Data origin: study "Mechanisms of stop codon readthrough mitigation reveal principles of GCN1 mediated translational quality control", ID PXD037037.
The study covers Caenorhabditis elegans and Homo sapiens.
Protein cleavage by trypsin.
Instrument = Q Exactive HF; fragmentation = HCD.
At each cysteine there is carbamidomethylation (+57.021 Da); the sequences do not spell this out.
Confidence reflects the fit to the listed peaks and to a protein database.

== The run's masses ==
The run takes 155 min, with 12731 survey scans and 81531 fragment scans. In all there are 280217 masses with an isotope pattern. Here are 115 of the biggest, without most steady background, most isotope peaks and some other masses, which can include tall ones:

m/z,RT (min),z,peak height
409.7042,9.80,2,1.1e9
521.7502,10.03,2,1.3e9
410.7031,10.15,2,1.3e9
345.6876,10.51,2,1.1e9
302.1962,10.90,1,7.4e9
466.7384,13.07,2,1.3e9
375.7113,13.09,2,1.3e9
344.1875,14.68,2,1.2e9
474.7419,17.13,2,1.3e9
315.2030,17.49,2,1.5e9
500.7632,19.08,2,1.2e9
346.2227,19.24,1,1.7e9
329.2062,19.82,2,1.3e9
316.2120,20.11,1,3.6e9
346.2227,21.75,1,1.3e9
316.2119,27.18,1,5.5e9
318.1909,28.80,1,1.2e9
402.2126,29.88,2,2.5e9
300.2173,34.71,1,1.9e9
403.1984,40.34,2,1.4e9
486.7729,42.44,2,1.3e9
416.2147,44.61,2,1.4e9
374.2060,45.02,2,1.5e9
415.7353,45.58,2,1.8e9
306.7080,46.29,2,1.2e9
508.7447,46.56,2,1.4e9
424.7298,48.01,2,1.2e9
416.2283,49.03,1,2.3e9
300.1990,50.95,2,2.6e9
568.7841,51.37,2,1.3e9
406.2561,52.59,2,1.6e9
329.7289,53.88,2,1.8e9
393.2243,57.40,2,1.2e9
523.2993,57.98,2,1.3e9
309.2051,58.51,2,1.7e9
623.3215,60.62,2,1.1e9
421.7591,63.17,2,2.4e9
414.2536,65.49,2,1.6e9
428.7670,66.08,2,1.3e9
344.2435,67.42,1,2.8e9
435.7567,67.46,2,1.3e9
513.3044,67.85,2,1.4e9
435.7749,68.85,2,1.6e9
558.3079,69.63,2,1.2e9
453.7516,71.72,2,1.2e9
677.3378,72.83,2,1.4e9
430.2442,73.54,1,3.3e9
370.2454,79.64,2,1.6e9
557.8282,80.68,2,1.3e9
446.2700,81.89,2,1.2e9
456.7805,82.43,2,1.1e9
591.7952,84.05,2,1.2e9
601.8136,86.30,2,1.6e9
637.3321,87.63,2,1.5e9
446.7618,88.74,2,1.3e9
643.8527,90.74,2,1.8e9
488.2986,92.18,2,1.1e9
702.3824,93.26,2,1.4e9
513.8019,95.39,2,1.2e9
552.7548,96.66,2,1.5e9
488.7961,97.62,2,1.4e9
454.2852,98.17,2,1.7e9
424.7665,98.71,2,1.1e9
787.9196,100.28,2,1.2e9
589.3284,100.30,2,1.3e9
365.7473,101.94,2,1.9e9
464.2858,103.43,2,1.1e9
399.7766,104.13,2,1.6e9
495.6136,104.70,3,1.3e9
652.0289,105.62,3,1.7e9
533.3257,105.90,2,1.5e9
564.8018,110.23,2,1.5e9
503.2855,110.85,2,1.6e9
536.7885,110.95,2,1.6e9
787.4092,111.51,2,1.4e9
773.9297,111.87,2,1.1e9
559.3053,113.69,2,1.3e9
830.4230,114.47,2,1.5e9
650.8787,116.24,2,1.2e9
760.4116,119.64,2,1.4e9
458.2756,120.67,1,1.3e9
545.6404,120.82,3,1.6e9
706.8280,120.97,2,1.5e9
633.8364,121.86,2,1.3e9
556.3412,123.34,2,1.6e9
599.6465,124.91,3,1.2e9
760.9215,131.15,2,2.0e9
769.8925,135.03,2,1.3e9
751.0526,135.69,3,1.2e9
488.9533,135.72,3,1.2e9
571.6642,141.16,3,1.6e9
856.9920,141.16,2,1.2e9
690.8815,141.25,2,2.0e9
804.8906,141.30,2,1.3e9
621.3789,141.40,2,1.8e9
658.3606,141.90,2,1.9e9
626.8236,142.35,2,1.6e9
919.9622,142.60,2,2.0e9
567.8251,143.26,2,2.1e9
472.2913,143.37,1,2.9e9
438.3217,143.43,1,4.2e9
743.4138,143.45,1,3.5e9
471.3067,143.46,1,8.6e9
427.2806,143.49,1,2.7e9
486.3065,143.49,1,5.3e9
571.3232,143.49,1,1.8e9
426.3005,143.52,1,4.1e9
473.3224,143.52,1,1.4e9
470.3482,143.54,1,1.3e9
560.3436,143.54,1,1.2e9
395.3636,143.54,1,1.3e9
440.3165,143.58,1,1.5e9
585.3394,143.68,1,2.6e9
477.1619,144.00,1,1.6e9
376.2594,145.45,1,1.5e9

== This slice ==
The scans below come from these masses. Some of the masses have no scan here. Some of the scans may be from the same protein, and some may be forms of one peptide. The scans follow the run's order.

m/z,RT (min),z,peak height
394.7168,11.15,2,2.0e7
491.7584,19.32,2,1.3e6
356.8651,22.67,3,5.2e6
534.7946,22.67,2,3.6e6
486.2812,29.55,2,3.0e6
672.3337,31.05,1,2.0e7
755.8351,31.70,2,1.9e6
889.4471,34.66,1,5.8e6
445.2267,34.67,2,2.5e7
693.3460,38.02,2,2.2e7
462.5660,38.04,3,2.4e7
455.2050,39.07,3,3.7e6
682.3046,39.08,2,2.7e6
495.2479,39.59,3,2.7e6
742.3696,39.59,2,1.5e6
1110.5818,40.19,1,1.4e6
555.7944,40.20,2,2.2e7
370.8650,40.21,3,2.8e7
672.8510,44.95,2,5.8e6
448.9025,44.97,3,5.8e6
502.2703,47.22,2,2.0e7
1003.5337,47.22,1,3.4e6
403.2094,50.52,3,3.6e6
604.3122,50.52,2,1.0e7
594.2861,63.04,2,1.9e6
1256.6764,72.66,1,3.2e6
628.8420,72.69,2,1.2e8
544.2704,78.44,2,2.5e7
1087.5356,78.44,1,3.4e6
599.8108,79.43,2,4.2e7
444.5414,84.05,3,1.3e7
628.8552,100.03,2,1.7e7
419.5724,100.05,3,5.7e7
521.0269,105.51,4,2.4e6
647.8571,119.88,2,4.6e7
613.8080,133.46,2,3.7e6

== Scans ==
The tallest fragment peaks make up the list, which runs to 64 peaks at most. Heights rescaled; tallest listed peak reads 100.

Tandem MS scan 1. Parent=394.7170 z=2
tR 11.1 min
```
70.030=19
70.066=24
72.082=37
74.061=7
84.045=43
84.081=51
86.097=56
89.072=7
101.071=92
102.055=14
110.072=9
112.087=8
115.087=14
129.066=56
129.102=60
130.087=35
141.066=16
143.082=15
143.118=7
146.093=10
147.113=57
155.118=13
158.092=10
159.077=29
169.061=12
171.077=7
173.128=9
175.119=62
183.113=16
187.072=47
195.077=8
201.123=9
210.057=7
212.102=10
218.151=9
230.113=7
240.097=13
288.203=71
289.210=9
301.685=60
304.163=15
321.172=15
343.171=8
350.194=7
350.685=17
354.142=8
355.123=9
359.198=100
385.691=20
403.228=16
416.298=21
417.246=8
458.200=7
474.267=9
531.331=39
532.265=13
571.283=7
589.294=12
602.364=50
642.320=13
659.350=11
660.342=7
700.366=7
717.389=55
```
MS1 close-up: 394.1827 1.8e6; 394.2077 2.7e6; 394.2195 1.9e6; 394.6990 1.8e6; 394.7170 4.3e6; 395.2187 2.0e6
Marked peaks:
  147.113 y(1)+
  416.298 y(3)+
  531.331 y(4)+
  717.389 y(6)+
  359.198 y(6)++
  642.320 b(6)+
  129.102 y(1)-H2O+
  130.087 y(1)-NH3+
  700.366 y(6)-NH3+
  350.194 y(6)-H2O++
  350.685 y(6)-NH3++
  240.097 b(3)-H2O+
  355.123 b(4)-H2O+
  230.113 a(3)+
  458.200 internal EGDR
  84.045 Imm-E-H2O
  84.081 Imm-K-NH3
  86.097 Imm-L/I
  102.055 Imm-E
  112.087 Imm-R-NH3
Sequence: AEGDRLK
Estimated probability: 0.25
Lower-ranked matches: AGEDRLK 0.25; ADKVNGGK 0.10; anything else 0.40
Protein: Chromosome-associated kinesin KIF4A (KIF4A, O95239, Homo sapiens) (or a close relative), if the peptide is right

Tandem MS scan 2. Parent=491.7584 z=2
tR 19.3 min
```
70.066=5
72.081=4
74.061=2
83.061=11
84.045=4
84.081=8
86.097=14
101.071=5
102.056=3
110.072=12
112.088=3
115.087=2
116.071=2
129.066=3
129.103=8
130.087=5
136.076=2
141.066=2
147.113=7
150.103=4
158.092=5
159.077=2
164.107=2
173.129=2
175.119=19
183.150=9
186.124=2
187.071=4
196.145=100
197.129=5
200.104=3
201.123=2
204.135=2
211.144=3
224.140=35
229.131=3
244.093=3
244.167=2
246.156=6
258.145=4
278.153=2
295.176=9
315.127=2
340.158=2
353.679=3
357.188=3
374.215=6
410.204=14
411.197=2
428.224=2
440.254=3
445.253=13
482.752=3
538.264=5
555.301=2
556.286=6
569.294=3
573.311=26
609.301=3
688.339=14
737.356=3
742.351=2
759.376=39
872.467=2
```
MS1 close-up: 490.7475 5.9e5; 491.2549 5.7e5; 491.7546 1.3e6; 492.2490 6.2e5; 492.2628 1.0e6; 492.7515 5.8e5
Marked peaks: no ion series assigned
Sequence: unidentified

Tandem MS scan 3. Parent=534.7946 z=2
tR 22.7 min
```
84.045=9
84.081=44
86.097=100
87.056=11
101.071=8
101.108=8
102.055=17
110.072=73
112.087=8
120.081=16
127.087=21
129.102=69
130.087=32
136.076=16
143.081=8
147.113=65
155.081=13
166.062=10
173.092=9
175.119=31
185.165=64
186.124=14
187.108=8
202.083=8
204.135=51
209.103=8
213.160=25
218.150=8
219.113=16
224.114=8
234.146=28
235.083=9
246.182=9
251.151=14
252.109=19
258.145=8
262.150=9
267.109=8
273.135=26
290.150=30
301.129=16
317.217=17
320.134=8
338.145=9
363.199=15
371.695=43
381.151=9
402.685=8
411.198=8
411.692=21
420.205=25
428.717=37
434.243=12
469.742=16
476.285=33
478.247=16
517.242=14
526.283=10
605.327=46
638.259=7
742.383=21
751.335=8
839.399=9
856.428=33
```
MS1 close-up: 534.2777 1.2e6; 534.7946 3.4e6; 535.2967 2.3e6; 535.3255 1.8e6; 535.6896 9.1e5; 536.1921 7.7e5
Marked peaks:
  175.119 y(1)+
  262.150 y(2)+
  363.199 y(3)+
  476.285 y(4)+
  605.327 y(5)+
  742.383 y(6)+
  371.695 y(6)++
  856.428 y(7)+
  428.717 y(7)++
  478.247 y(8)++
  213.160 b(2)+
  839.399 y(7)-NH3+
  420.205 y(7)-NH3++
  469.742 y(8)-NH3++
  185.165 a(2)+
  526.283 prec-NH3++
  224.114 internal NH-CO
  252.109 internal NH
  267.109 internal HE
  381.151 internal NHE
  84.045 Imm-E-H2O
  86.097 Imm-L/I
  87.056 Imm-N
  102.055 Imm-E
  110.072 Imm-H
  112.087 Imm-R-NH3
Sequence: LVNHEITSR
Estimated probability: 0.99
Lower-ranked matches: none
Protein: SCP domain-containing protein (CELE_Y54G2A.15, Q9N3B8)

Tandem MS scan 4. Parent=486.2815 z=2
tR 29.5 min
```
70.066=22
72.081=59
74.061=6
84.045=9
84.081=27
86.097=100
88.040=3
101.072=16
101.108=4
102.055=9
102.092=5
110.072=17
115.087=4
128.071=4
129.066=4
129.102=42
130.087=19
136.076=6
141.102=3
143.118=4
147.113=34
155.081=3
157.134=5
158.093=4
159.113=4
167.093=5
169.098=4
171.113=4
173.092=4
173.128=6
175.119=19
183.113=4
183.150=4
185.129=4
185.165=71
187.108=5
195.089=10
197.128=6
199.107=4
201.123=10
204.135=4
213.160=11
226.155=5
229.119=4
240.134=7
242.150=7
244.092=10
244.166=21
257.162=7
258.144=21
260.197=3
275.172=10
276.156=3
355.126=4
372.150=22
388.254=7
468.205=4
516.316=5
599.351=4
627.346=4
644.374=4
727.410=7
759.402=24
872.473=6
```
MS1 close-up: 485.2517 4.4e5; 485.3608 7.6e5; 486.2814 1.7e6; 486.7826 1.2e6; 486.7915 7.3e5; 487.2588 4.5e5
Marked peaks:
  147.113 y(1)+
  275.172 y(2)+
  388.254 y(3)+
  516.316 y(4)+
  644.374 y(5)+
  759.402 y(6)+
  213.160 b(2)+
  129.102 y(1)-H2O+
  130.087 y(1)-NH3+
  257.162 y(2)-H2O+
  258.144 y(2)-NH3+
  627.346 y(5)-NH3+
  185.165 a(2)+
  201.123 internal ID-CO
  229.119 internal ID
  242.150 internal QI
  244.092 internal DQ
  372.150 internal DQQ
  72.081 Imm-V
  84.045 Imm-Q-NH3
  84.081 Imm-K-NH3
  86.097 Imm-L/I
  88.040 Imm-D
  101.072 Imm-Q
  101.108 Imm-K
Sequence: VIDQQIQK
Estimated probability: 0.99
Lower-ranked matches: none
Protein: Transport and Golgi organization protein 1 homolog (CELE_T22C1.6, Q22666)

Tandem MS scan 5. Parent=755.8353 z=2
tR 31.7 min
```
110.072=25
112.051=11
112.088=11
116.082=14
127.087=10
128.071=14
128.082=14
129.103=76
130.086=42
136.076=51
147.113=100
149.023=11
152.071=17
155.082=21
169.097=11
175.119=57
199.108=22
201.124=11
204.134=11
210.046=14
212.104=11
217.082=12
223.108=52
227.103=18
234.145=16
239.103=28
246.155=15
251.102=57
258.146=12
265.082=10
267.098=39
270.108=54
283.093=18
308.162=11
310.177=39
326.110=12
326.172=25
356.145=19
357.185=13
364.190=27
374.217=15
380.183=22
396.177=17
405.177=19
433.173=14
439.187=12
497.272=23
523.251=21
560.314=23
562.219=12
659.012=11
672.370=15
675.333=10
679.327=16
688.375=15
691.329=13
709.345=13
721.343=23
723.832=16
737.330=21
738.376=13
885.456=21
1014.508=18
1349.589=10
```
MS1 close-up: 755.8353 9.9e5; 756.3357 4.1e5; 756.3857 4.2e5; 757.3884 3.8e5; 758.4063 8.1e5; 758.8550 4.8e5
Marked peaks:
  175.119 y(1)+
  246.155 y(2)+
  374.217 y(3)+
  560.314 y(5)+
  688.375 y(6)+
  155.082 b(2)+
  270.108 b(3)+
  433.173 b(4)+
  562.219 b(5)+
  357.185 y(3)-NH3+
  885.456 y(8)-CH4SO+
  127.087 a(2)+
  405.177 a(4)+
  723.832 prec-CH4SO++
  112.088 Imm-R-NH3
  136.076 Imm-Y
Sequence: PGDYENM[+15.9949]QSVQAR
Estimated probability: 0.99
Lower-ranked matches: none
Protein: Pre-mRNA-splicing factor SYF1 (syf-1, P91175)

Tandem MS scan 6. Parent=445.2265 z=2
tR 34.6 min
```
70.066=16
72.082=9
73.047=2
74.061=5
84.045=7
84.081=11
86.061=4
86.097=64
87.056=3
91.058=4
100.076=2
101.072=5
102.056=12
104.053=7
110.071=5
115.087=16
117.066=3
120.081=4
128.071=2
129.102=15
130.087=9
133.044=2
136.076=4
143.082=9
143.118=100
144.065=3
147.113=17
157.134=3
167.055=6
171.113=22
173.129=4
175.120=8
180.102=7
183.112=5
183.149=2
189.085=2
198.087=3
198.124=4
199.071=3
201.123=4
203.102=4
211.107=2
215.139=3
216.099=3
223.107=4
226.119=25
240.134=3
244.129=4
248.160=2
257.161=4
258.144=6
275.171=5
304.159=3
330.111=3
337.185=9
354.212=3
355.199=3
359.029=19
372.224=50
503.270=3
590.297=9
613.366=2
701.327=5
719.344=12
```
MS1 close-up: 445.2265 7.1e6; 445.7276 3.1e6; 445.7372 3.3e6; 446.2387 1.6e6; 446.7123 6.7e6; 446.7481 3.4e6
Marked peaks:
  147.113 y(1)+
  275.171 y(2)+
  372.224 y(3)+
  503.270 y(4)+
  590.297 y(5)+
  719.344 y(6)+
  171.113 b(2)+
  129.102 y(1)-H2O+
  130.087 y(1)-NH3+
  257.161 y(2)-H2O+
  258.144 y(2)-NH3+
  354.212 y(3)-H2O+
  355.199 y(3)-NH3+
  701.327 y(6)-H2O+
  143.118 a(2)+
  198.124 internal PQ-CO
  226.119 internal PQ
  70.066 Imm-P
  84.045 Imm-E-H2O
  84.081 Imm-K-NH3
  86.097 Imm-L/I
  101.072 Imm-Q
  102.056 Imm-E
  104.053 Imm-M
Sequence: GLESMPQK
Estimated probability: 0.99
Lower-ranked matches: none
Protein: NADH dehydrogenase [ubiquinone] 1 beta subcomplex subunit 6 (ndub-6, Q23597)

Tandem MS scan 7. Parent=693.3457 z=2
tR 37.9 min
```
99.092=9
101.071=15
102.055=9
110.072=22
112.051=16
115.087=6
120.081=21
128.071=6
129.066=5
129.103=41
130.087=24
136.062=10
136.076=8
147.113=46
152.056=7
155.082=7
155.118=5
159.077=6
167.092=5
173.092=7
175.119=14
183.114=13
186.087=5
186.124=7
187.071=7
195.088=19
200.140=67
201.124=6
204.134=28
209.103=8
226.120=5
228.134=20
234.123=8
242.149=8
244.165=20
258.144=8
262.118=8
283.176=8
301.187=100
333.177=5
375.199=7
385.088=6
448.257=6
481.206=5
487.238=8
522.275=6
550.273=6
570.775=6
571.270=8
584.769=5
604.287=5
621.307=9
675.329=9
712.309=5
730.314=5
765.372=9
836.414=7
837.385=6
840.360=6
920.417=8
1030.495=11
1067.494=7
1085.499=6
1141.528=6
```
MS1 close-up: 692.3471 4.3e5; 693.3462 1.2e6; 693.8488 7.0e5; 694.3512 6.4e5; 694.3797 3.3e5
Marked peaks:
  147.113 y(1)+
  204.134 y(2)+
  301.187 y(3)+
  448.257 y(4)+
  765.372 y(7)+
  836.414 y(8)+
  487.238 y(9)++
  1030.495 y(10)+
  228.134 b(2)+
  550.273 b(5)+
  621.307 b(6)+
  837.385 b(8)+
  1085.499 b(10)+
  129.103 y(1)-H2O+
  130.087 y(1)-NH3+
  186.124 y(2)-H2O+
  283.176 y(3)-H2O+
  1141.528 y(11)-NH3+
  570.775 y(11)-H2O++
  571.270 y(11)-NH3++
  604.287 b(6)-NH3+
  920.417 b(9)-H2O+
  1067.494 b(10)-H2O+
  200.140 a(2)+
  522.275 a(5)+
  155.082 internal PG
  159.077 internal AS
  167.092 internal GH-CO
  186.087 internal QG
  195.088 internal GH
  209.103 internal HA
  242.149 internal IQ
  101.071 Imm-Q
  102.055 Imm-E
  110.072 Imm-H
  120.081 Imm-F
Sequence: NIQGHASETFPGK
Estimated probability: 0.99
Lower-ranked matches: none
Protein: long-chain-fatty-acid--CoA ligase (acs-4, Q20121)

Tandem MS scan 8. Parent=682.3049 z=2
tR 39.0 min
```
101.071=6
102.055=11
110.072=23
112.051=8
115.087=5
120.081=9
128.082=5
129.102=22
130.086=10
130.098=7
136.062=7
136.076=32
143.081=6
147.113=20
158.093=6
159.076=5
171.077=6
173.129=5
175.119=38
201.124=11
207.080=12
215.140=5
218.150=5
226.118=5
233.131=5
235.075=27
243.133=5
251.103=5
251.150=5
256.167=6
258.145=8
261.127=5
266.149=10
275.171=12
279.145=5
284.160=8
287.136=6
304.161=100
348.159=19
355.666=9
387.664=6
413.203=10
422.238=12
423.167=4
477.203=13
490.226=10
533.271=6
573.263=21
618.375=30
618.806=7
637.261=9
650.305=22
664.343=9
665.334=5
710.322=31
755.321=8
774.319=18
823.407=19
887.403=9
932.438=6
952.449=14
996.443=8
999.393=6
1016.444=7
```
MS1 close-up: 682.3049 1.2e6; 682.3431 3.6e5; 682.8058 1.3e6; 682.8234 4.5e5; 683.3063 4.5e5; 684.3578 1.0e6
Marked peaks:
  175.119 y(1)+
  304.161 y(2)+
  490.226 y(4)+
  637.261 y(5)+
  774.319 y(6)+
  387.664 y(6)++
  887.403 y(7)+
  1016.444 y(8)+
  235.075 b(2)+
  348.159 b(3)+
  477.203 b(4)+
  158.093 y(1)-NH3+
  287.136 y(2)-NH3+
  573.263 y(5)-CH4SO+
  710.322 y(6)-CH4SO+
  355.666 y(6)-CH4SO++
  823.407 y(7)-CH4SO+
  952.449 y(8)-CH4SO+
  171.077 b(2)-CH4SO+
  284.160 b(3)-CH4SO+
  413.203 b(4)-CH4SO+
  996.443 b(9)-CH4SO+
  207.080 a(2)+
  650.305 prec-CH4SO++
  102.055 Imm-E
  110.072 Imm-H
Sequence: M[+15.9949]SLELHM[+15.9949]ADER
Estimated probability: 0.99
Lower-ranked matches: none
Protein: NADH dehydrogenase [ubiquinone] 1 beta subcomplex subunit 6 (ndub-6, Q23597)

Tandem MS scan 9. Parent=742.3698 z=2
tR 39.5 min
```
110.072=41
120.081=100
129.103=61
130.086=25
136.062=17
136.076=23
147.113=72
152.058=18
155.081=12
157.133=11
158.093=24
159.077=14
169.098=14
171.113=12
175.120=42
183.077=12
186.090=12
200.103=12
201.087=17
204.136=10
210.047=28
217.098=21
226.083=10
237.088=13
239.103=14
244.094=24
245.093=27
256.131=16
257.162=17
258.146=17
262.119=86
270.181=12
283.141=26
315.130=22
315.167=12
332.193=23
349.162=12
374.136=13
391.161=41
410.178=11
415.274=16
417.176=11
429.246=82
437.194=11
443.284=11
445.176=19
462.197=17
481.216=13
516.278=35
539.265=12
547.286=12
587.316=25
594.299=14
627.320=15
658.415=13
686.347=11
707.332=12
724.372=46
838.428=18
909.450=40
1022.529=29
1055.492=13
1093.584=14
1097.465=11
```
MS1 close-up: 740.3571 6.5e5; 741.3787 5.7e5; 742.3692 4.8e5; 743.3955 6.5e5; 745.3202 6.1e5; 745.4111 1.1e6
Marked peaks:
  147.113 y(1)+
  332.193 y(3)+
  429.246 y(4)+
  516.278 y(5)+
  587.316 y(6)+
  724.372 y(7)+
  909.450 y(9)+
  1022.529 y(10)+
  1093.584 y(11)+
  547.286 y(11)++
  262.119 b(2)+
  391.161 b(3)+
  462.197 b(4)+
  1055.492 b(10)+
  129.103 y(1)-H2O+
  130.086 y(1)-NH3+
  257.162 y(2)-H2O+
  258.146 y(2)-NH3+
  315.167 y(3)-NH3+
  245.093 b(2)-NH3+
  374.136 b(3)-NH3+
  445.176 b(4)-NH3+
  155.081 internal PG
  159.077 internal AS
  183.077 internal EA-H2O
  201.087 internal EA
  226.083 internal NE-H2O
  244.094 internal NE
  256.131 internal ASP
  283.141 internal PGQ
  315.130 internal NEA
  410.178 internal NHAS
  110.072 Imm-H
  120.081 Imm-F
Sequence: FNEALANHASPGQK
Estimated probability: 0.99
Lower-ranked matches: none
Protein: SRP54-type proteins GTP-binding domain-containing protein (CELE_F38A1.8, G4RYA5)

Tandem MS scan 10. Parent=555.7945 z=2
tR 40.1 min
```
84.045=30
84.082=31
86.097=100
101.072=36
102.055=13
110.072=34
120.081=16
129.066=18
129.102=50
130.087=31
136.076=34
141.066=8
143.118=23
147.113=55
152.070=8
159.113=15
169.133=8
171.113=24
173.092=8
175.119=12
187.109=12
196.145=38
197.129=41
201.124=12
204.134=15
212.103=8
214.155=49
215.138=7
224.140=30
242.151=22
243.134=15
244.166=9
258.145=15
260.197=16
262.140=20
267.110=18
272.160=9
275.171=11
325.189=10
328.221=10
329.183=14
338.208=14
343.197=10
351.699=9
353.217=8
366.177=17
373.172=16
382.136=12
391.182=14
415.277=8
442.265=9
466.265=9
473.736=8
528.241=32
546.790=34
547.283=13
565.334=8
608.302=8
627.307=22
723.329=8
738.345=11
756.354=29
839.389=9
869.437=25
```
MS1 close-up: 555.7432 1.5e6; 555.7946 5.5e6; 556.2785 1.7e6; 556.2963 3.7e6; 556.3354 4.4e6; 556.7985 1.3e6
Marked peaks:
  147.113 y(1)+
  262.140 y(2)+
  391.182 y(3)+
  528.241 y(4)+
  627.307 y(5)+
  756.354 y(6)+
  869.437 y(7)+
  242.151 b(2)+
  129.102 y(1)-H2O+
  130.087 y(1)-NH3+
  373.172 y(3)-H2O+
  738.345 y(6)-H2O+
  224.140 b(2)-H2O+
  338.208 b(3)-NH3+
  466.265 b(4)-H2O+
  565.334 b(5)-H2O+
  351.699 b(6)-H2O++
  473.736 b(8)-H2O++
  101.072 a(1)+
  214.155 a(2)+
  546.790 prec-H2O++
  547.283 prec-NH3++
  215.138 internal IE-CO
  243.134 internal IE
  267.110 internal HE
  366.177 internal EVH
  382.136 internal HED
  84.045 Imm-E-H2O
  84.082 Imm-K-NH3
  86.097 Imm-L/I
  102.055 Imm-E
  110.072 Imm-H
Sequence: QLIEVHEDK
Estimated probability: 0.99
Lower-ranked matches: none
Protein: long-chain-fatty-acid--CoA ligase (acs-4, Q20121)

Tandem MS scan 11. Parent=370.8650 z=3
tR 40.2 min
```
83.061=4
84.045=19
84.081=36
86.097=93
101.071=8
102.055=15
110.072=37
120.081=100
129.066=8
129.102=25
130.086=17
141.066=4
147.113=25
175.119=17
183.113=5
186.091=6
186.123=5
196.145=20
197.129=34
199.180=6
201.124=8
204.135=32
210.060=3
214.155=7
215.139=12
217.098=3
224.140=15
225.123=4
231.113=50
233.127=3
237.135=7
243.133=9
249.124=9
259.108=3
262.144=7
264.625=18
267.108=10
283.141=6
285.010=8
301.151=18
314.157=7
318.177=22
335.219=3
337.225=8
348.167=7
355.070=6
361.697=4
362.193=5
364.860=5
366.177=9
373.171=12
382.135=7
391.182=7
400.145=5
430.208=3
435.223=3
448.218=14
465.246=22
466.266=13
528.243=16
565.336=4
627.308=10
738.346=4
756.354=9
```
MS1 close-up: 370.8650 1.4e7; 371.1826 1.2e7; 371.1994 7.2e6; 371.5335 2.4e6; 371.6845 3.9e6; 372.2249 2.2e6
Same neutral mass as scan 10, in a different charge state and at about the same time. Recurring here: scan 10's y(1)+, y(2)+, y(3)+, y(4)+, y(5)+ and y(6)+.
Marked peaks:
  147.113 y(1)+
  262.144 y(2)+
  391.182 y(3)+
  528.243 y(4)+
  264.625 y(4)++
  627.308 y(5)+
  314.157 y(5)++
  756.354 y(6)+
  435.223 y(7)++
  129.102 y(1)-H2O+
  130.086 y(1)-NH3+
  373.171 y(3)-H2O+
  738.346 y(6)-H2O+
  224.140 b(2)-H2O+
  225.123 b(2)-NH3+
  337.225 b(3)-H2O+
  466.266 b(4)-H2O+
  565.336 b(5)-H2O+
  101.071 a(1)+
  214.155 a(2)+
  364.860 prec-H2O+++
  348.167 internal EVH-H2O
  366.177 internal EVH
  382.135 internal HED
  84.045 Imm-E-H2O
  84.081 Imm-K-NH3
  86.097 Imm-L/I
  102.055 Imm-E
  110.072 Imm-H
Sequence: QLIEVHEDK
Estimated probability: 0.99
Lower-ranked matches: none
Protein: long-chain-fatty-acid--CoA ligase (acs-4, Q20121)

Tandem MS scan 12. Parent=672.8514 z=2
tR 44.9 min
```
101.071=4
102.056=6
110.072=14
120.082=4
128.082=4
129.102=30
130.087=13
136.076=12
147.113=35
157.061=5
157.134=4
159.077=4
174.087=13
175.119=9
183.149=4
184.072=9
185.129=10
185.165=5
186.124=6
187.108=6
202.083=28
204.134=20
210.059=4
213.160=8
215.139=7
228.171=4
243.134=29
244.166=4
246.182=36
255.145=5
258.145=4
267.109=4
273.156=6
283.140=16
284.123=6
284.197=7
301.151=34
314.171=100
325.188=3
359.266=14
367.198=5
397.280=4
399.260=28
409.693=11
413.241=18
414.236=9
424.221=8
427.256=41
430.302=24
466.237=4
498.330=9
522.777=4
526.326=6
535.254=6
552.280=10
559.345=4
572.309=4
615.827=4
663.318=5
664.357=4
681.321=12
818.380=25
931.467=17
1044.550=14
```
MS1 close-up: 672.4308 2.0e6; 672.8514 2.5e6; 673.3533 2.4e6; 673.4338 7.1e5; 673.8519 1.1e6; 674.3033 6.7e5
Marked peaks:
  147.113 y(1)+
  204.134 y(2)+
  367.198 y(3)+
  424.221 y(4)+
  552.280 y(5)+
  681.321 y(6)+
  818.380 y(7)+
  409.693 y(7)++
  931.467 y(8)+
  466.237 y(8)++
  1044.550 y(9)+
  522.777 y(9)++
  572.309 y(10)++
  615.827 y(11)++
  202.083 b(2)+
  301.151 b(3)+
  414.236 b(4)+
  129.102 y(1)-H2O+
  130.087 y(1)-NH3+
  186.124 y(2)-H2O+
  187.108 y(2)-NH3+
  535.254 y(5)-NH3+
  184.072 b(2)-H2O+
  283.140 b(3)-H2O+
  284.123 b(3)-NH3+
  174.087 a(2)+
  273.156 a(3)+
  185.165 internal VL-CO
  213.160 internal VL
  267.109 internal HE
  101.071 Imm-Q
  102.056 Imm-E
  110.072 Imm-H
  136.076 Imm-Y
Sequence: NSVLLHEQGYGK
Estimated probability: 0.99
Lower-ranked matches: none
Protein: SRP54-type proteins GTP-binding domain-containing protein (CELE_F38A1.8, G4RYA5)

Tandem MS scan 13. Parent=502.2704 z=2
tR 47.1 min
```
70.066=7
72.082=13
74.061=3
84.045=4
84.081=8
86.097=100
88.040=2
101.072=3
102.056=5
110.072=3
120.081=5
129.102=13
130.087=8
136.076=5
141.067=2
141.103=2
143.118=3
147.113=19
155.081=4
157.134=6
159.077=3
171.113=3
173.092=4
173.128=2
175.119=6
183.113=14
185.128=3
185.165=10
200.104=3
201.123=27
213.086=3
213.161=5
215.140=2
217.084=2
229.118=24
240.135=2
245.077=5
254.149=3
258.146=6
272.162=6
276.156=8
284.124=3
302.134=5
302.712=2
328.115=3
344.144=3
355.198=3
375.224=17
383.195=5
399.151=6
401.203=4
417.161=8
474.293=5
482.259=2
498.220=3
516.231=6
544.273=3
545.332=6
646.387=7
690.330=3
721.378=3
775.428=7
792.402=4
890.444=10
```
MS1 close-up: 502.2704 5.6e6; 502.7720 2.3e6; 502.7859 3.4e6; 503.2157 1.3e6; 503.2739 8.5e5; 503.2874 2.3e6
Marked peaks:
  147.113 y(1)+
  276.156 y(2)+
  375.224 y(3)+
  474.293 y(4)+
  545.332 y(5)+
  775.428 y(7)+
  890.444 y(8)+
  229.118 b(2)+
  129.102 y(1)-H2O+
  130.087 y(1)-NH3+
  258.146 y(2)-H2O+
  201.123 a(2)+
  143.118 internal AV-CO
  155.081 internal TA-H2O
  171.113 internal AV
  173.092 internal TA
  217.084 internal DE-CO
  245.077 internal DE
  254.149 internal TAV-H2O
  272.162 internal TAV
  284.124 internal ETA-H2O
  302.134 internal ETA
  401.203 internal ETAV
  417.161 internal DETA
  72.082 Imm-V
  74.061 Imm-T
  84.045 Imm-E-H2O
  84.081 Imm-K-NH3
  86.097 Imm-L/I
  88.040 Imm-D
  102.056 Imm-E
Sequence: LDETAVVEK
Estimated probability: 0.99
Lower-ranked matches: none
Protein: GDT1 family protein (CELE_Y54F10AL.1, H2KZK9)

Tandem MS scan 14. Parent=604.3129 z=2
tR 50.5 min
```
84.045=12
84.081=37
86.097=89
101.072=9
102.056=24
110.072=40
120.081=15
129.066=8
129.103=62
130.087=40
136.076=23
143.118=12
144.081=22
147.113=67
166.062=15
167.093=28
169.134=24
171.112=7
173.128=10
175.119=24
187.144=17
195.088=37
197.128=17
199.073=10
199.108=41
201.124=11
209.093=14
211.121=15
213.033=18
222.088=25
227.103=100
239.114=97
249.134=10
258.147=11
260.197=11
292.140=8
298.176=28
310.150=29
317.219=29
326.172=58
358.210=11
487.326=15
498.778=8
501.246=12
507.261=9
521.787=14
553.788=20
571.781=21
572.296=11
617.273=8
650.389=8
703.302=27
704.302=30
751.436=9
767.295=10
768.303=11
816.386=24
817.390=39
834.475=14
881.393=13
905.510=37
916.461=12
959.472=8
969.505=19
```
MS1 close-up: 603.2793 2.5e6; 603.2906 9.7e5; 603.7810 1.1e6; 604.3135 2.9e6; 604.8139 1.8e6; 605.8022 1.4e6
Marked peaks:
  147.113 y(1)+
  260.197 y(2)+
  317.219 y(3)+
  487.326 y(5)+
  650.389 y(6)+
  751.436 y(7)+
  969.505 y(9)+
  553.788 y(10)++
  239.114 b(2)+
  310.150 b(3)+
  129.103 y(1)-H2O+
  130.087 y(1)-NH3+
  834.475 y(8)-CH4SO+
  905.510 y(9)-CH4SO+
  521.787 y(10)-CH4SO++
  292.140 b(3)-H2O+
  211.121 a(2)+
  84.081 Imm-K-NH3
  86.097 Imm-L/I
  110.072 Imm-H
  136.076 Imm-Y
Sequence: THAM[+15.9949]TYGIGLK
Estimated probability: 0.99
Lower-ranked matches: none
Protein: Electron transfer flavoprotein-ubiquinone oxidoreductase, mitochondrial (let-721, Q11190)

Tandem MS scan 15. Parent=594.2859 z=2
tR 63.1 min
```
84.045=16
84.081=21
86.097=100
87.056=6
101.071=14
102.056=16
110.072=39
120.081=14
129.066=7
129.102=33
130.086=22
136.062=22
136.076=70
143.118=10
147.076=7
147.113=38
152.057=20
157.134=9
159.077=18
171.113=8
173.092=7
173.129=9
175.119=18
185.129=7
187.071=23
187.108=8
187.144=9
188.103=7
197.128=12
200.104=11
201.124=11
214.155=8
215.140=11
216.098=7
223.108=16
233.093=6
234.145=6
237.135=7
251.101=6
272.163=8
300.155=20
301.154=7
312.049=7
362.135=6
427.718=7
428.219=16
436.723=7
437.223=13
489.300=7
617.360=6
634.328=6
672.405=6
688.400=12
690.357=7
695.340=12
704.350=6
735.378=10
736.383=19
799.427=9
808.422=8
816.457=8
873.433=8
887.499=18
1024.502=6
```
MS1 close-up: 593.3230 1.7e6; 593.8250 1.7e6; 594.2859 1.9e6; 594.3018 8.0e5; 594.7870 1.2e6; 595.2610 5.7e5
Marked peaks:
  147.113 y(1)+
  234.145 y(2)+
  695.340 y(6)+
  808.422 y(7)+
  1024.502 y(9)+
  251.101 b(2)+
  129.102 y(1)-H2O+
  130.086 y(1)-NH3+
  233.093 b(2)-H2O+
  362.135 b(3)-H2O+
  223.108 a(2)+
  84.045 Imm-E-H2O
  84.081 Imm-K-NH3
  86.097 Imm-L/I
  102.056 Imm-E
  136.076 Imm-Y
Sequence: YSELTSCLSK
Estimated probability: 0.99
Lower-ranked matches: none
Protein: Transport and Golgi organization protein 1 homolog (CELE_T22C1.6, Q22666)

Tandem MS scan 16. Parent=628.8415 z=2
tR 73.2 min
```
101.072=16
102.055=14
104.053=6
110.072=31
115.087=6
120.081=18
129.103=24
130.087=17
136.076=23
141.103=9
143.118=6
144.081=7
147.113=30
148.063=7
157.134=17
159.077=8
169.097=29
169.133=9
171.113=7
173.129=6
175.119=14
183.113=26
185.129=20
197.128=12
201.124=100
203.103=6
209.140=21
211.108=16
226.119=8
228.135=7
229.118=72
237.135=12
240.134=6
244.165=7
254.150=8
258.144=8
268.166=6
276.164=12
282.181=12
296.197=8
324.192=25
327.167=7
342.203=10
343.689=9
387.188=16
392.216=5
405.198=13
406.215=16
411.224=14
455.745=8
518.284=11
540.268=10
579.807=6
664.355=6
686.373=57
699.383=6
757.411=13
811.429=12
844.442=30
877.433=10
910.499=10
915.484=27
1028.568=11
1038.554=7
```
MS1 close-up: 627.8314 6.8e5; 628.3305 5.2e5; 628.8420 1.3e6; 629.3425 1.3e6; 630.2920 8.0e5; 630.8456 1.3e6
Marked peaks:
  147.113 y(1)+
  405.198 y(3)+
  518.284 y(4)+
  686.373 y(6)+
  343.689 y(6)++
  757.411 y(7)+
  844.442 y(8)+
  915.484 y(9)+
  1028.568 y(10)+
  229.118 b(2)+
  342.203 b(3)+
  129.103 y(1)-H2O+
  130.087 y(1)-NH3+
  258.144 y(2)-H2O+
  387.188 y(3)-H2O+
  211.108 b(2)-H2O+
  324.192 b(3)-H2O+
  102.055 a(1)+
  201.124 a(2)+
  141.103 internal AP-CO
  157.134 internal IA-CO
  159.077 internal AS
  169.097 internal AP
  185.129 internal IA
  240.134 internal APA
  282.181 internal PAI
  327.167 internal ASAP
  411.224 internal PAIE
  540.268 internal PAIEE
Sequence: EVIASAPAIEEK
Estimated probability: 0.99
Lower-ranked matches: none
Protein: NADH dehydrogenase [ubiquinone] 1 beta subcomplex subunit 6 (ndub-6, Q23597)

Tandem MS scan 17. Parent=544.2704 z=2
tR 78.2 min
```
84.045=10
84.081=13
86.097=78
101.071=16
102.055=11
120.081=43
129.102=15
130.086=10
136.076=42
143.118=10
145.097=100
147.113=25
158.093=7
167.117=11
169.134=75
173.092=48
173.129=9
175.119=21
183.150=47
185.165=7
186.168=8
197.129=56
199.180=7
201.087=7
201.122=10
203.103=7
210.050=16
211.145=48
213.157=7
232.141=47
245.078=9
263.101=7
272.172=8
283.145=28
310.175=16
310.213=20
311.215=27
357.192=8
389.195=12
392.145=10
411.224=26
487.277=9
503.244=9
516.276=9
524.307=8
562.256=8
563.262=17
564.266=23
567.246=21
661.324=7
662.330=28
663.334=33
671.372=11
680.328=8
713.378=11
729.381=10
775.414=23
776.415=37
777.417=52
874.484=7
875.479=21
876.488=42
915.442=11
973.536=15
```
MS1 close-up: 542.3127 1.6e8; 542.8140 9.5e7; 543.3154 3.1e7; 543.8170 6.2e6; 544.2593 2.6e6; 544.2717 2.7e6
Marked peaks:
  147.113 y(1)+
  310.175 y(2)+
  411.224 y(3)+
  524.307 y(4)+
  671.372 y(5)+
  915.442 y(7)+
  173.092 b(2)+
  129.102 y(1)-H2O+
  130.086 y(1)-NH3+
  145.097 a(2)+
  392.145 internal EDF
  84.045 Imm-E-H2O
  84.081 Imm-K-NH3
  86.097 Imm-L/I
  102.055 Imm-E
  120.081 Imm-F
  136.076 Imm-Y
Sequence: TAEDFITYK
Estimated probability: 0.99
Lower-ranked matches: none
Protein: long-chain-fatty-acid--CoA ligase (acs-4, Q20121)

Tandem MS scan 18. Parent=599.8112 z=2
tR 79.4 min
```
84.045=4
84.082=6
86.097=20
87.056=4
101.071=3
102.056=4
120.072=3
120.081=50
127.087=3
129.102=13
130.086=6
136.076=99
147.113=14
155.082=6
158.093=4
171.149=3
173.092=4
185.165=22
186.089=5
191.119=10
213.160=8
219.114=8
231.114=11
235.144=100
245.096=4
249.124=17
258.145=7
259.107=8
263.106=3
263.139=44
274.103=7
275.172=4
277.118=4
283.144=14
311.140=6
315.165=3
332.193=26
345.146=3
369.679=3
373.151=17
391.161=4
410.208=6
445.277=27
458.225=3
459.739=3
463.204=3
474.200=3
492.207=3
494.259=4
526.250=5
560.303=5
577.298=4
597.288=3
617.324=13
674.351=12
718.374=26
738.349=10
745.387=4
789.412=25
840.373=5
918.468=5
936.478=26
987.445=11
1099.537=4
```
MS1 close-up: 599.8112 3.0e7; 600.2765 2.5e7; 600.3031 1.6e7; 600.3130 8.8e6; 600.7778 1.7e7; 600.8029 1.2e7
Marked peaks:
  147.113 y(1)+
  275.172 y(2)+
  332.193 y(3)+
  445.277 y(4)+
  560.303 y(5)+
  617.324 y(6)+
  718.374 y(7)+
  789.412 y(8)+
  936.478 y(9)+
  1099.537 y(10)+
  263.139 b(2)+
  410.208 b(3)+
  129.102 y(1)-H2O+
  130.086 y(1)-NH3+
  258.145 y(2)-NH3+
  315.165 y(3)-NH3+
  918.468 y(9)-H2O+
  459.739 y(9)-H2O++
  235.144 a(2)+
  155.082 internal AT-H2O
  158.093 internal GQ-CO
  173.092 internal AT
  186.089 internal GQ
  191.119 internal FA-CO
  219.114 internal FA
  274.103 internal TGD
  283.144 internal YF-CO
  311.140 internal YF
  84.045 Imm-Q-NH3
  84.082 Imm-K-NH3
  86.097 Imm-L/I
  101.071 Imm-Q
  120.081 Imm-F
  136.076 Imm-Y
Sequence: VYFATGDIGQK
Estimated probability: 0.99
Lower-ranked matches: none
Protein: long-chain-fatty-acid--CoA ligase (acs-4, Q20121)

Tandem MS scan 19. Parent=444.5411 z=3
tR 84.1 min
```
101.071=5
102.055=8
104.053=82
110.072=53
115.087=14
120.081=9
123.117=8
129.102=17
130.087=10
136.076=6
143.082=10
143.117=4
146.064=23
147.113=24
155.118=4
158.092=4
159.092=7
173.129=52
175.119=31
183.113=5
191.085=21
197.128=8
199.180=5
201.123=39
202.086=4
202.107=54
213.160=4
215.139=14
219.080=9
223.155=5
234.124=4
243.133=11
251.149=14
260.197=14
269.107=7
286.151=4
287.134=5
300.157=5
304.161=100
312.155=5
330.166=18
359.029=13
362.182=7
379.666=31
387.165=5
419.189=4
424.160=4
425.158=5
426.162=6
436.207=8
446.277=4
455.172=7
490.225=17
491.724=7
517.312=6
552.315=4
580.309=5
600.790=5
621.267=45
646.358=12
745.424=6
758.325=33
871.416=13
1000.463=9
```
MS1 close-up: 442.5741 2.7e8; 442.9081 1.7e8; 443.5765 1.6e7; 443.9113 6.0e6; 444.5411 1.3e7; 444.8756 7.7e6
Against scan 8, the neutral mass is about 31.99 Da lighter. Shared peaks include scan 8's y(1)+, y(2)+ and y(4)+.
Marked peaks:
  175.119 y(1)+
  304.161 y(2)+
  419.189 y(3)+
  490.225 y(4)+
  621.267 y(5)+
  758.325 y(6)+
  379.666 y(6)++
  871.416 y(7)+
  436.207 y(7)++
  1000.463 y(8)+
  600.790 y(10)++
  219.080 b(2)+
  158.092 y(1)-NH3+
  286.151 y(2)-H2O+
  287.134 y(2)-NH3+
  491.724 y(8)-H2O++
  191.085 a(2)+
  173.129 internal SL-CO
  183.113 internal SL-H2O
  201.123 internal SL
  215.139 internal LE-CO
  223.155 internal LH-CO
  243.133 internal LE
  251.149 internal LH
  269.107 internal HM
  312.155 internal SLE-H2O
  330.166 internal SLE
  455.172 internal HMAD
  102.055 Imm-E
  104.053 Imm-M
  110.072 Imm-H
Sequence: MSLELHMADER
Estimated probability: 0.99
Lower-ranked matches: none
Protein: NADH dehydrogenase [ubiquinone] 1 beta subcomplex subunit 6 (ndub-6, Q23597)

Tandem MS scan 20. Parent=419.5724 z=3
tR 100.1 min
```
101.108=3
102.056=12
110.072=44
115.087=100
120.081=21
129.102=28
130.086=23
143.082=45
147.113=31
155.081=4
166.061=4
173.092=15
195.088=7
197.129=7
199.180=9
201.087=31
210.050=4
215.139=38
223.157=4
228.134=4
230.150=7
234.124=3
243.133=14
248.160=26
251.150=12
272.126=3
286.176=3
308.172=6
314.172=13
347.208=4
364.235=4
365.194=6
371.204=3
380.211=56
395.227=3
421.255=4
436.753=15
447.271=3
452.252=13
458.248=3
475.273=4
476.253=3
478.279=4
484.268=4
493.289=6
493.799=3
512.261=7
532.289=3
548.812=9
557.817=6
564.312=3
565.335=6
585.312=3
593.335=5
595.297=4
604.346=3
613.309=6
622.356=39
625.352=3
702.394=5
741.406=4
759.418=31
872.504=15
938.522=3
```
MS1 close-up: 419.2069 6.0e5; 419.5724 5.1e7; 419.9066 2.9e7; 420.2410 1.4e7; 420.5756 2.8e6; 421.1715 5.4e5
Marked peaks:
  147.113 y(1)+
  248.160 y(2)+
  395.227 y(3)+
  452.252 y(4)+
  565.335 y(5)+
  622.356 y(6)+
  759.418 y(7)+
  380.211 y(7)++
  872.504 y(8)+
  436.753 y(8)++
  557.817 y(10)++
  593.335 y(11)++
  143.082 b(2)+
  272.126 b(3)+
  129.102 y(1)-H2O+
  130.086 y(1)-NH3+
  230.150 y(2)-H2O+
  604.346 y(6)-H2O+
  741.406 y(7)-H2O+
  371.204 y(7)-H2O++
  548.812 y(10)-H2O++
  115.087 a(2)+
  173.092 internal AE-CO
  195.088 internal HG
  201.087 internal AE
  215.139 internal EI-CO
  223.157 internal LH-CO
  228.134 internal GLG
  243.133 internal EI
  251.150 internal LH
  308.172 internal LHG
  314.172 internal AEI
  364.235 internal ILH
  365.194 internal HGLG
  421.255 internal ILHG
  101.108 Imm-K
  102.056 Imm-E
  110.072 Imm-H
  120.081 Imm-F
Sequence: AAEILHGLGFTK
Estimated probability: 0.99
Lower-ranked matches: none
Protein: ABC transporter domain-containing protein (abcf-2, G5EFG4)

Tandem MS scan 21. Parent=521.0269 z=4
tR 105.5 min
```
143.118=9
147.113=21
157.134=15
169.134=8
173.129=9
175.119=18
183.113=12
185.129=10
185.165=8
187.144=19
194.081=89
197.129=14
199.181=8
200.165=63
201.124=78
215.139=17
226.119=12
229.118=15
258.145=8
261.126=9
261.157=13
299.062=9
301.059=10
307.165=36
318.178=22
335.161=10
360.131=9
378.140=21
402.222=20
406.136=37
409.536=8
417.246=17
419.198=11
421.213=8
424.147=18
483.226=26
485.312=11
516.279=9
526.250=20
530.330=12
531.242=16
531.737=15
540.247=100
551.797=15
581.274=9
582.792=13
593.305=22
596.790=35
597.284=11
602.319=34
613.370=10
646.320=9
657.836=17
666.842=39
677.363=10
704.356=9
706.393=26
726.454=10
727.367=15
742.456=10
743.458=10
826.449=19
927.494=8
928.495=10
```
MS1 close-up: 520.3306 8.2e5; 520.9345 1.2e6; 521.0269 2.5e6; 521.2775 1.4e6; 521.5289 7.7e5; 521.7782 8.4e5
Marked peaks:
  147.113 y(1)+
  261.157 y(2)+
  318.178 y(3)+
  417.246 y(4)+
  530.330 y(5)+
  677.363 y(6)+
  419.198 b(7)++
  483.226 b(8)++
  540.247 b(9)++
  596.790 b(10)++
  646.320 b(11)++
  613.370 y(6)-CH4SO+
  726.454 y(7)-CH4SO+
  531.242 b(9)-H2O++
  531.737 b(9)-NH3++
  215.139 a(2)+
Sequence: ELRDHADQNIVIM[+15.9949]LVGNK
Estimated probability: 0.99
Lower-ranked matches: none
Protein: Ras-related protein rab-11.1 (rab-11.1, O01803)

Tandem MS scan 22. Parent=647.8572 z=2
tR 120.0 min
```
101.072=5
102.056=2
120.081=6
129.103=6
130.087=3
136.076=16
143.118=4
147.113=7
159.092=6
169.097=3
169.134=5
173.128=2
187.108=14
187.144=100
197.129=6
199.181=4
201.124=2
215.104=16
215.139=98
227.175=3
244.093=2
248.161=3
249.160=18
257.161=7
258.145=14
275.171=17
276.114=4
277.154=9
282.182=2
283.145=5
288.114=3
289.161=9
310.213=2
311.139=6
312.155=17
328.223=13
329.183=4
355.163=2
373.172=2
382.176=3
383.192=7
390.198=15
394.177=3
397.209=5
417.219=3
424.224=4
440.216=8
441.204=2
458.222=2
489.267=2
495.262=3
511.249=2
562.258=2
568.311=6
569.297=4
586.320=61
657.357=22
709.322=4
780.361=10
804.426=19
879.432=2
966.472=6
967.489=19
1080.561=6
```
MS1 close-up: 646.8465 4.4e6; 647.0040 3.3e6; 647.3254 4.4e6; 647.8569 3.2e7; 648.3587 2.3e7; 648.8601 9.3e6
Marked peaks:
  147.113 y(1)+
  275.171 y(2)+
  390.198 y(3)+
  489.267 y(4)+
  586.320 y(5)+
  657.357 y(6)+
  329.183 y(6)++
  804.426 y(7)+
  967.489 y(8)+
  215.139 b(2)+
  328.223 b(3)+
  129.103 y(1)-H2O+
  130.087 y(1)-NH3+
  257.161 y(2)-H2O+
  258.145 y(2)-NH3+
  373.172 y(3)-NH3+
  568.311 y(5)-H2O+
  569.297 y(5)-NH3+
  197.129 b(2)-H2O+
  310.213 b(3)-H2O+
  187.144 a(2)+
  169.097 internal AP
  199.181 internal LI-CO
  227.175 internal LI
  244.093 internal DQ
  249.160 internal IY-CO
  277.154 internal IY
  283.145 internal YF-CO
  311.139 internal YF
  312.155 internal PVD
  382.176 internal YFA
  383.192 internal APVD
  424.224 internal IYF
  440.216 internal PVDQ
  495.262 internal IYFA
  101.072 Imm-Q
  120.081 Imm-F
  136.076 Imm-Y
Sequence: TLIYFAPVDQK
Estimated probability: 0.99
Lower-ranked matches: none
Protein: long-chain-fatty-acid--CoA ligase (acs-4, Q20121)
Apparently also in the isolation window: DVLSVAFSADNR (2+), giving b(2)+ 215.104, y(2)+ 289.161, y(5)+ 562.258, y(6)+ 709.322, y(7)+ 780.361, y(8)+ 879.432

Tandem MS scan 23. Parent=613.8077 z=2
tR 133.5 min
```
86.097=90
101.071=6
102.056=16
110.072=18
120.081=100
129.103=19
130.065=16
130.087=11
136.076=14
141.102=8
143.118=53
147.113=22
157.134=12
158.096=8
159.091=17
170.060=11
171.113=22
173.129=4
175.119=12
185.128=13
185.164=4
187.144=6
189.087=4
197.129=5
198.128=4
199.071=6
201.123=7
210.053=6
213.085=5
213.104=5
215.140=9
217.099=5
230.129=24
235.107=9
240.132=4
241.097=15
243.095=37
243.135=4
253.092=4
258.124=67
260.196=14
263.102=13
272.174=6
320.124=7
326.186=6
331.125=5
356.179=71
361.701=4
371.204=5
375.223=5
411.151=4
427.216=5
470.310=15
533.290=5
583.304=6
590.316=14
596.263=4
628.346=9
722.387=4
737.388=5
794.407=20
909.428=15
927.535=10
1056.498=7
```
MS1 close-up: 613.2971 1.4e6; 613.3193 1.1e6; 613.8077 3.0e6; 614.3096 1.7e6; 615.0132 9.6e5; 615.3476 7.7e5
Marked peaks:
  147.113 y(1)+
  260.196 y(2)+
  375.223 y(3)+
  533.290 y(5)+
  590.316 y(6)+
  737.388 y(7)+
  794.407 y(8)+
  909.428 y(9)+
  1056.498 y(10)+
  171.113 b(2)+
  129.103 y(1)-H2O+
  130.087 y(1)-NH3+
  143.118 a(2)+
  235.107 internal FD-CO
  263.102 internal FD
  320.124 internal FDG
  331.125 internal GGTD
  86.097 Imm-L/I
  120.081 Imm-F
Sequence: GLFDGFGGTDLK
Estimated probability: 0.99
Lower-ranked matches: none
Protein: Calpain clp-4 (clp-4, Q8IAA9)

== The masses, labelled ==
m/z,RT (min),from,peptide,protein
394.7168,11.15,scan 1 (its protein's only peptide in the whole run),AEGDRLK (only a guess),"KIF4A (or a close relative), if the peptide is right (rests on one peptide)"
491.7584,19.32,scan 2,unassigned,-
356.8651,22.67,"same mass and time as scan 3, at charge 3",LVNHEITSR,SCP domain-containing protein (Q9N3B8)
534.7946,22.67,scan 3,LVNHEITSR,SCP domain-containing protein (Q9N3B8)
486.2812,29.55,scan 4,VIDQQIQK,Transport and Golgi organization protein 1 homolog (Q22666)
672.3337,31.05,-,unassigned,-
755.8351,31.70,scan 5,PGDYENM[+15.9949]QSVQAR,syf-1
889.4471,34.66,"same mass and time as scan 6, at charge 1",GLESMPQK,ndub-6
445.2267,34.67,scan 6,GLESMPQK,ndub-6
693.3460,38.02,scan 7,NIQGHASETFPGK,acs-4
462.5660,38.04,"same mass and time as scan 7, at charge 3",NIQGHASETFPGK,acs-4
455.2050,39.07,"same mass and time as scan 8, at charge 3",M[+15.9949]SLELHM[+15.9949]ADER,ndub-6
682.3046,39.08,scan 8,M[+15.9949]SLELHM[+15.9949]ADER,ndub-6
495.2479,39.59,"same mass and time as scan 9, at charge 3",FNEALANHASPGQK,SRP54-type proteins GTP-binding domain-containing protein (G4RYA5)
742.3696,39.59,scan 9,FNEALANHASPGQK,SRP54-type proteins GTP-binding domain-containing protein (G4RYA5)
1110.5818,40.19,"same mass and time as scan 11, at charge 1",QLIEVHEDK,acs-4
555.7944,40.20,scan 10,QLIEVHEDK,acs-4
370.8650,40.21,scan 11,QLIEVHEDK,acs-4
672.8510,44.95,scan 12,NSVLLHEQGYGK,SRP54-type proteins GTP-binding domain-containing protein (G4RYA5)
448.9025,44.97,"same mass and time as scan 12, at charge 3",NSVLLHEQGYGK,SRP54-type proteins GTP-binding domain-containing protein (G4RYA5)
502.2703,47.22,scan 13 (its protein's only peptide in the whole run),LDETAVVEK,GDT1 family protein (H2KZK9) (rests on one peptide)
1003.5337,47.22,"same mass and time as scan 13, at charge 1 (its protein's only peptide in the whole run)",LDETAVVEK,GDT1 family protein (H2KZK9) (rests on one peptide)
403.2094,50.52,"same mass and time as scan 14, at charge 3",THAM[+15.9949]TYGIGLK,let-721
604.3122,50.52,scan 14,THAM[+15.9949]TYGIGLK,let-721
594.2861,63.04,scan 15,YSELTSCLSK,Transport and Golgi organization protein 1 homolog (Q22666)
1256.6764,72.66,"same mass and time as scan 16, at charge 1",EVIASAPAIEEK,ndub-6
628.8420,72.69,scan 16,EVIASAPAIEEK,ndub-6
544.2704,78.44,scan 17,TAEDFITYK,acs-4
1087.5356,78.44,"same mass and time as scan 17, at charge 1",TAEDFITYK,acs-4
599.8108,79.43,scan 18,VYFATGDIGQK,acs-4
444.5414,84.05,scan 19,MSLELHMADER,ndub-6
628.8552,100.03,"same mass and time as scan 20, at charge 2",AAEILHGLGFTK,abcf-2
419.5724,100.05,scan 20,AAEILHGLGFTK,abcf-2
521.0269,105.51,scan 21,ELRDHADQNIVIM[+15.9949]LVGNK,rab-11.1
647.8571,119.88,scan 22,TLIYFAPVDQK,acs-4
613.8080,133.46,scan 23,GLFDGFGGTDLK,clp-4

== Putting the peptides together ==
- Scans 4 and 15: 2 peptides of Transport and Golgi organization protein 1 homolog (CELE_T22C1.6, Q22666). These scans cover residues 159-166 and 238-247 of its 335 residues.
- Scans 6, 8, 16 and 19: 3 peptides of NADH dehydrogenase [ubiquinone] 1 beta subcomplex subunit 6 (ndub-6, Q23597). These scans cover residues 41-51 and 153-172 of its 210 residues.
- Scans 7, 10, 11, 17, 18 and 22: 5 peptides of long-chain-fatty-acid--CoA ligase (acs-4, Q20121). These scans cover residues 80-92, 116-124, 240-250, 554-562 and 565-575 of its 731 residues.
- Scans 9 and 12: 2 peptides of SRP54-type proteins GTP-binding domain-containing protein (CELE_F38A1.8, G4RYA5). These scans cover residues 472-483 and 553-566 of its 625 residues.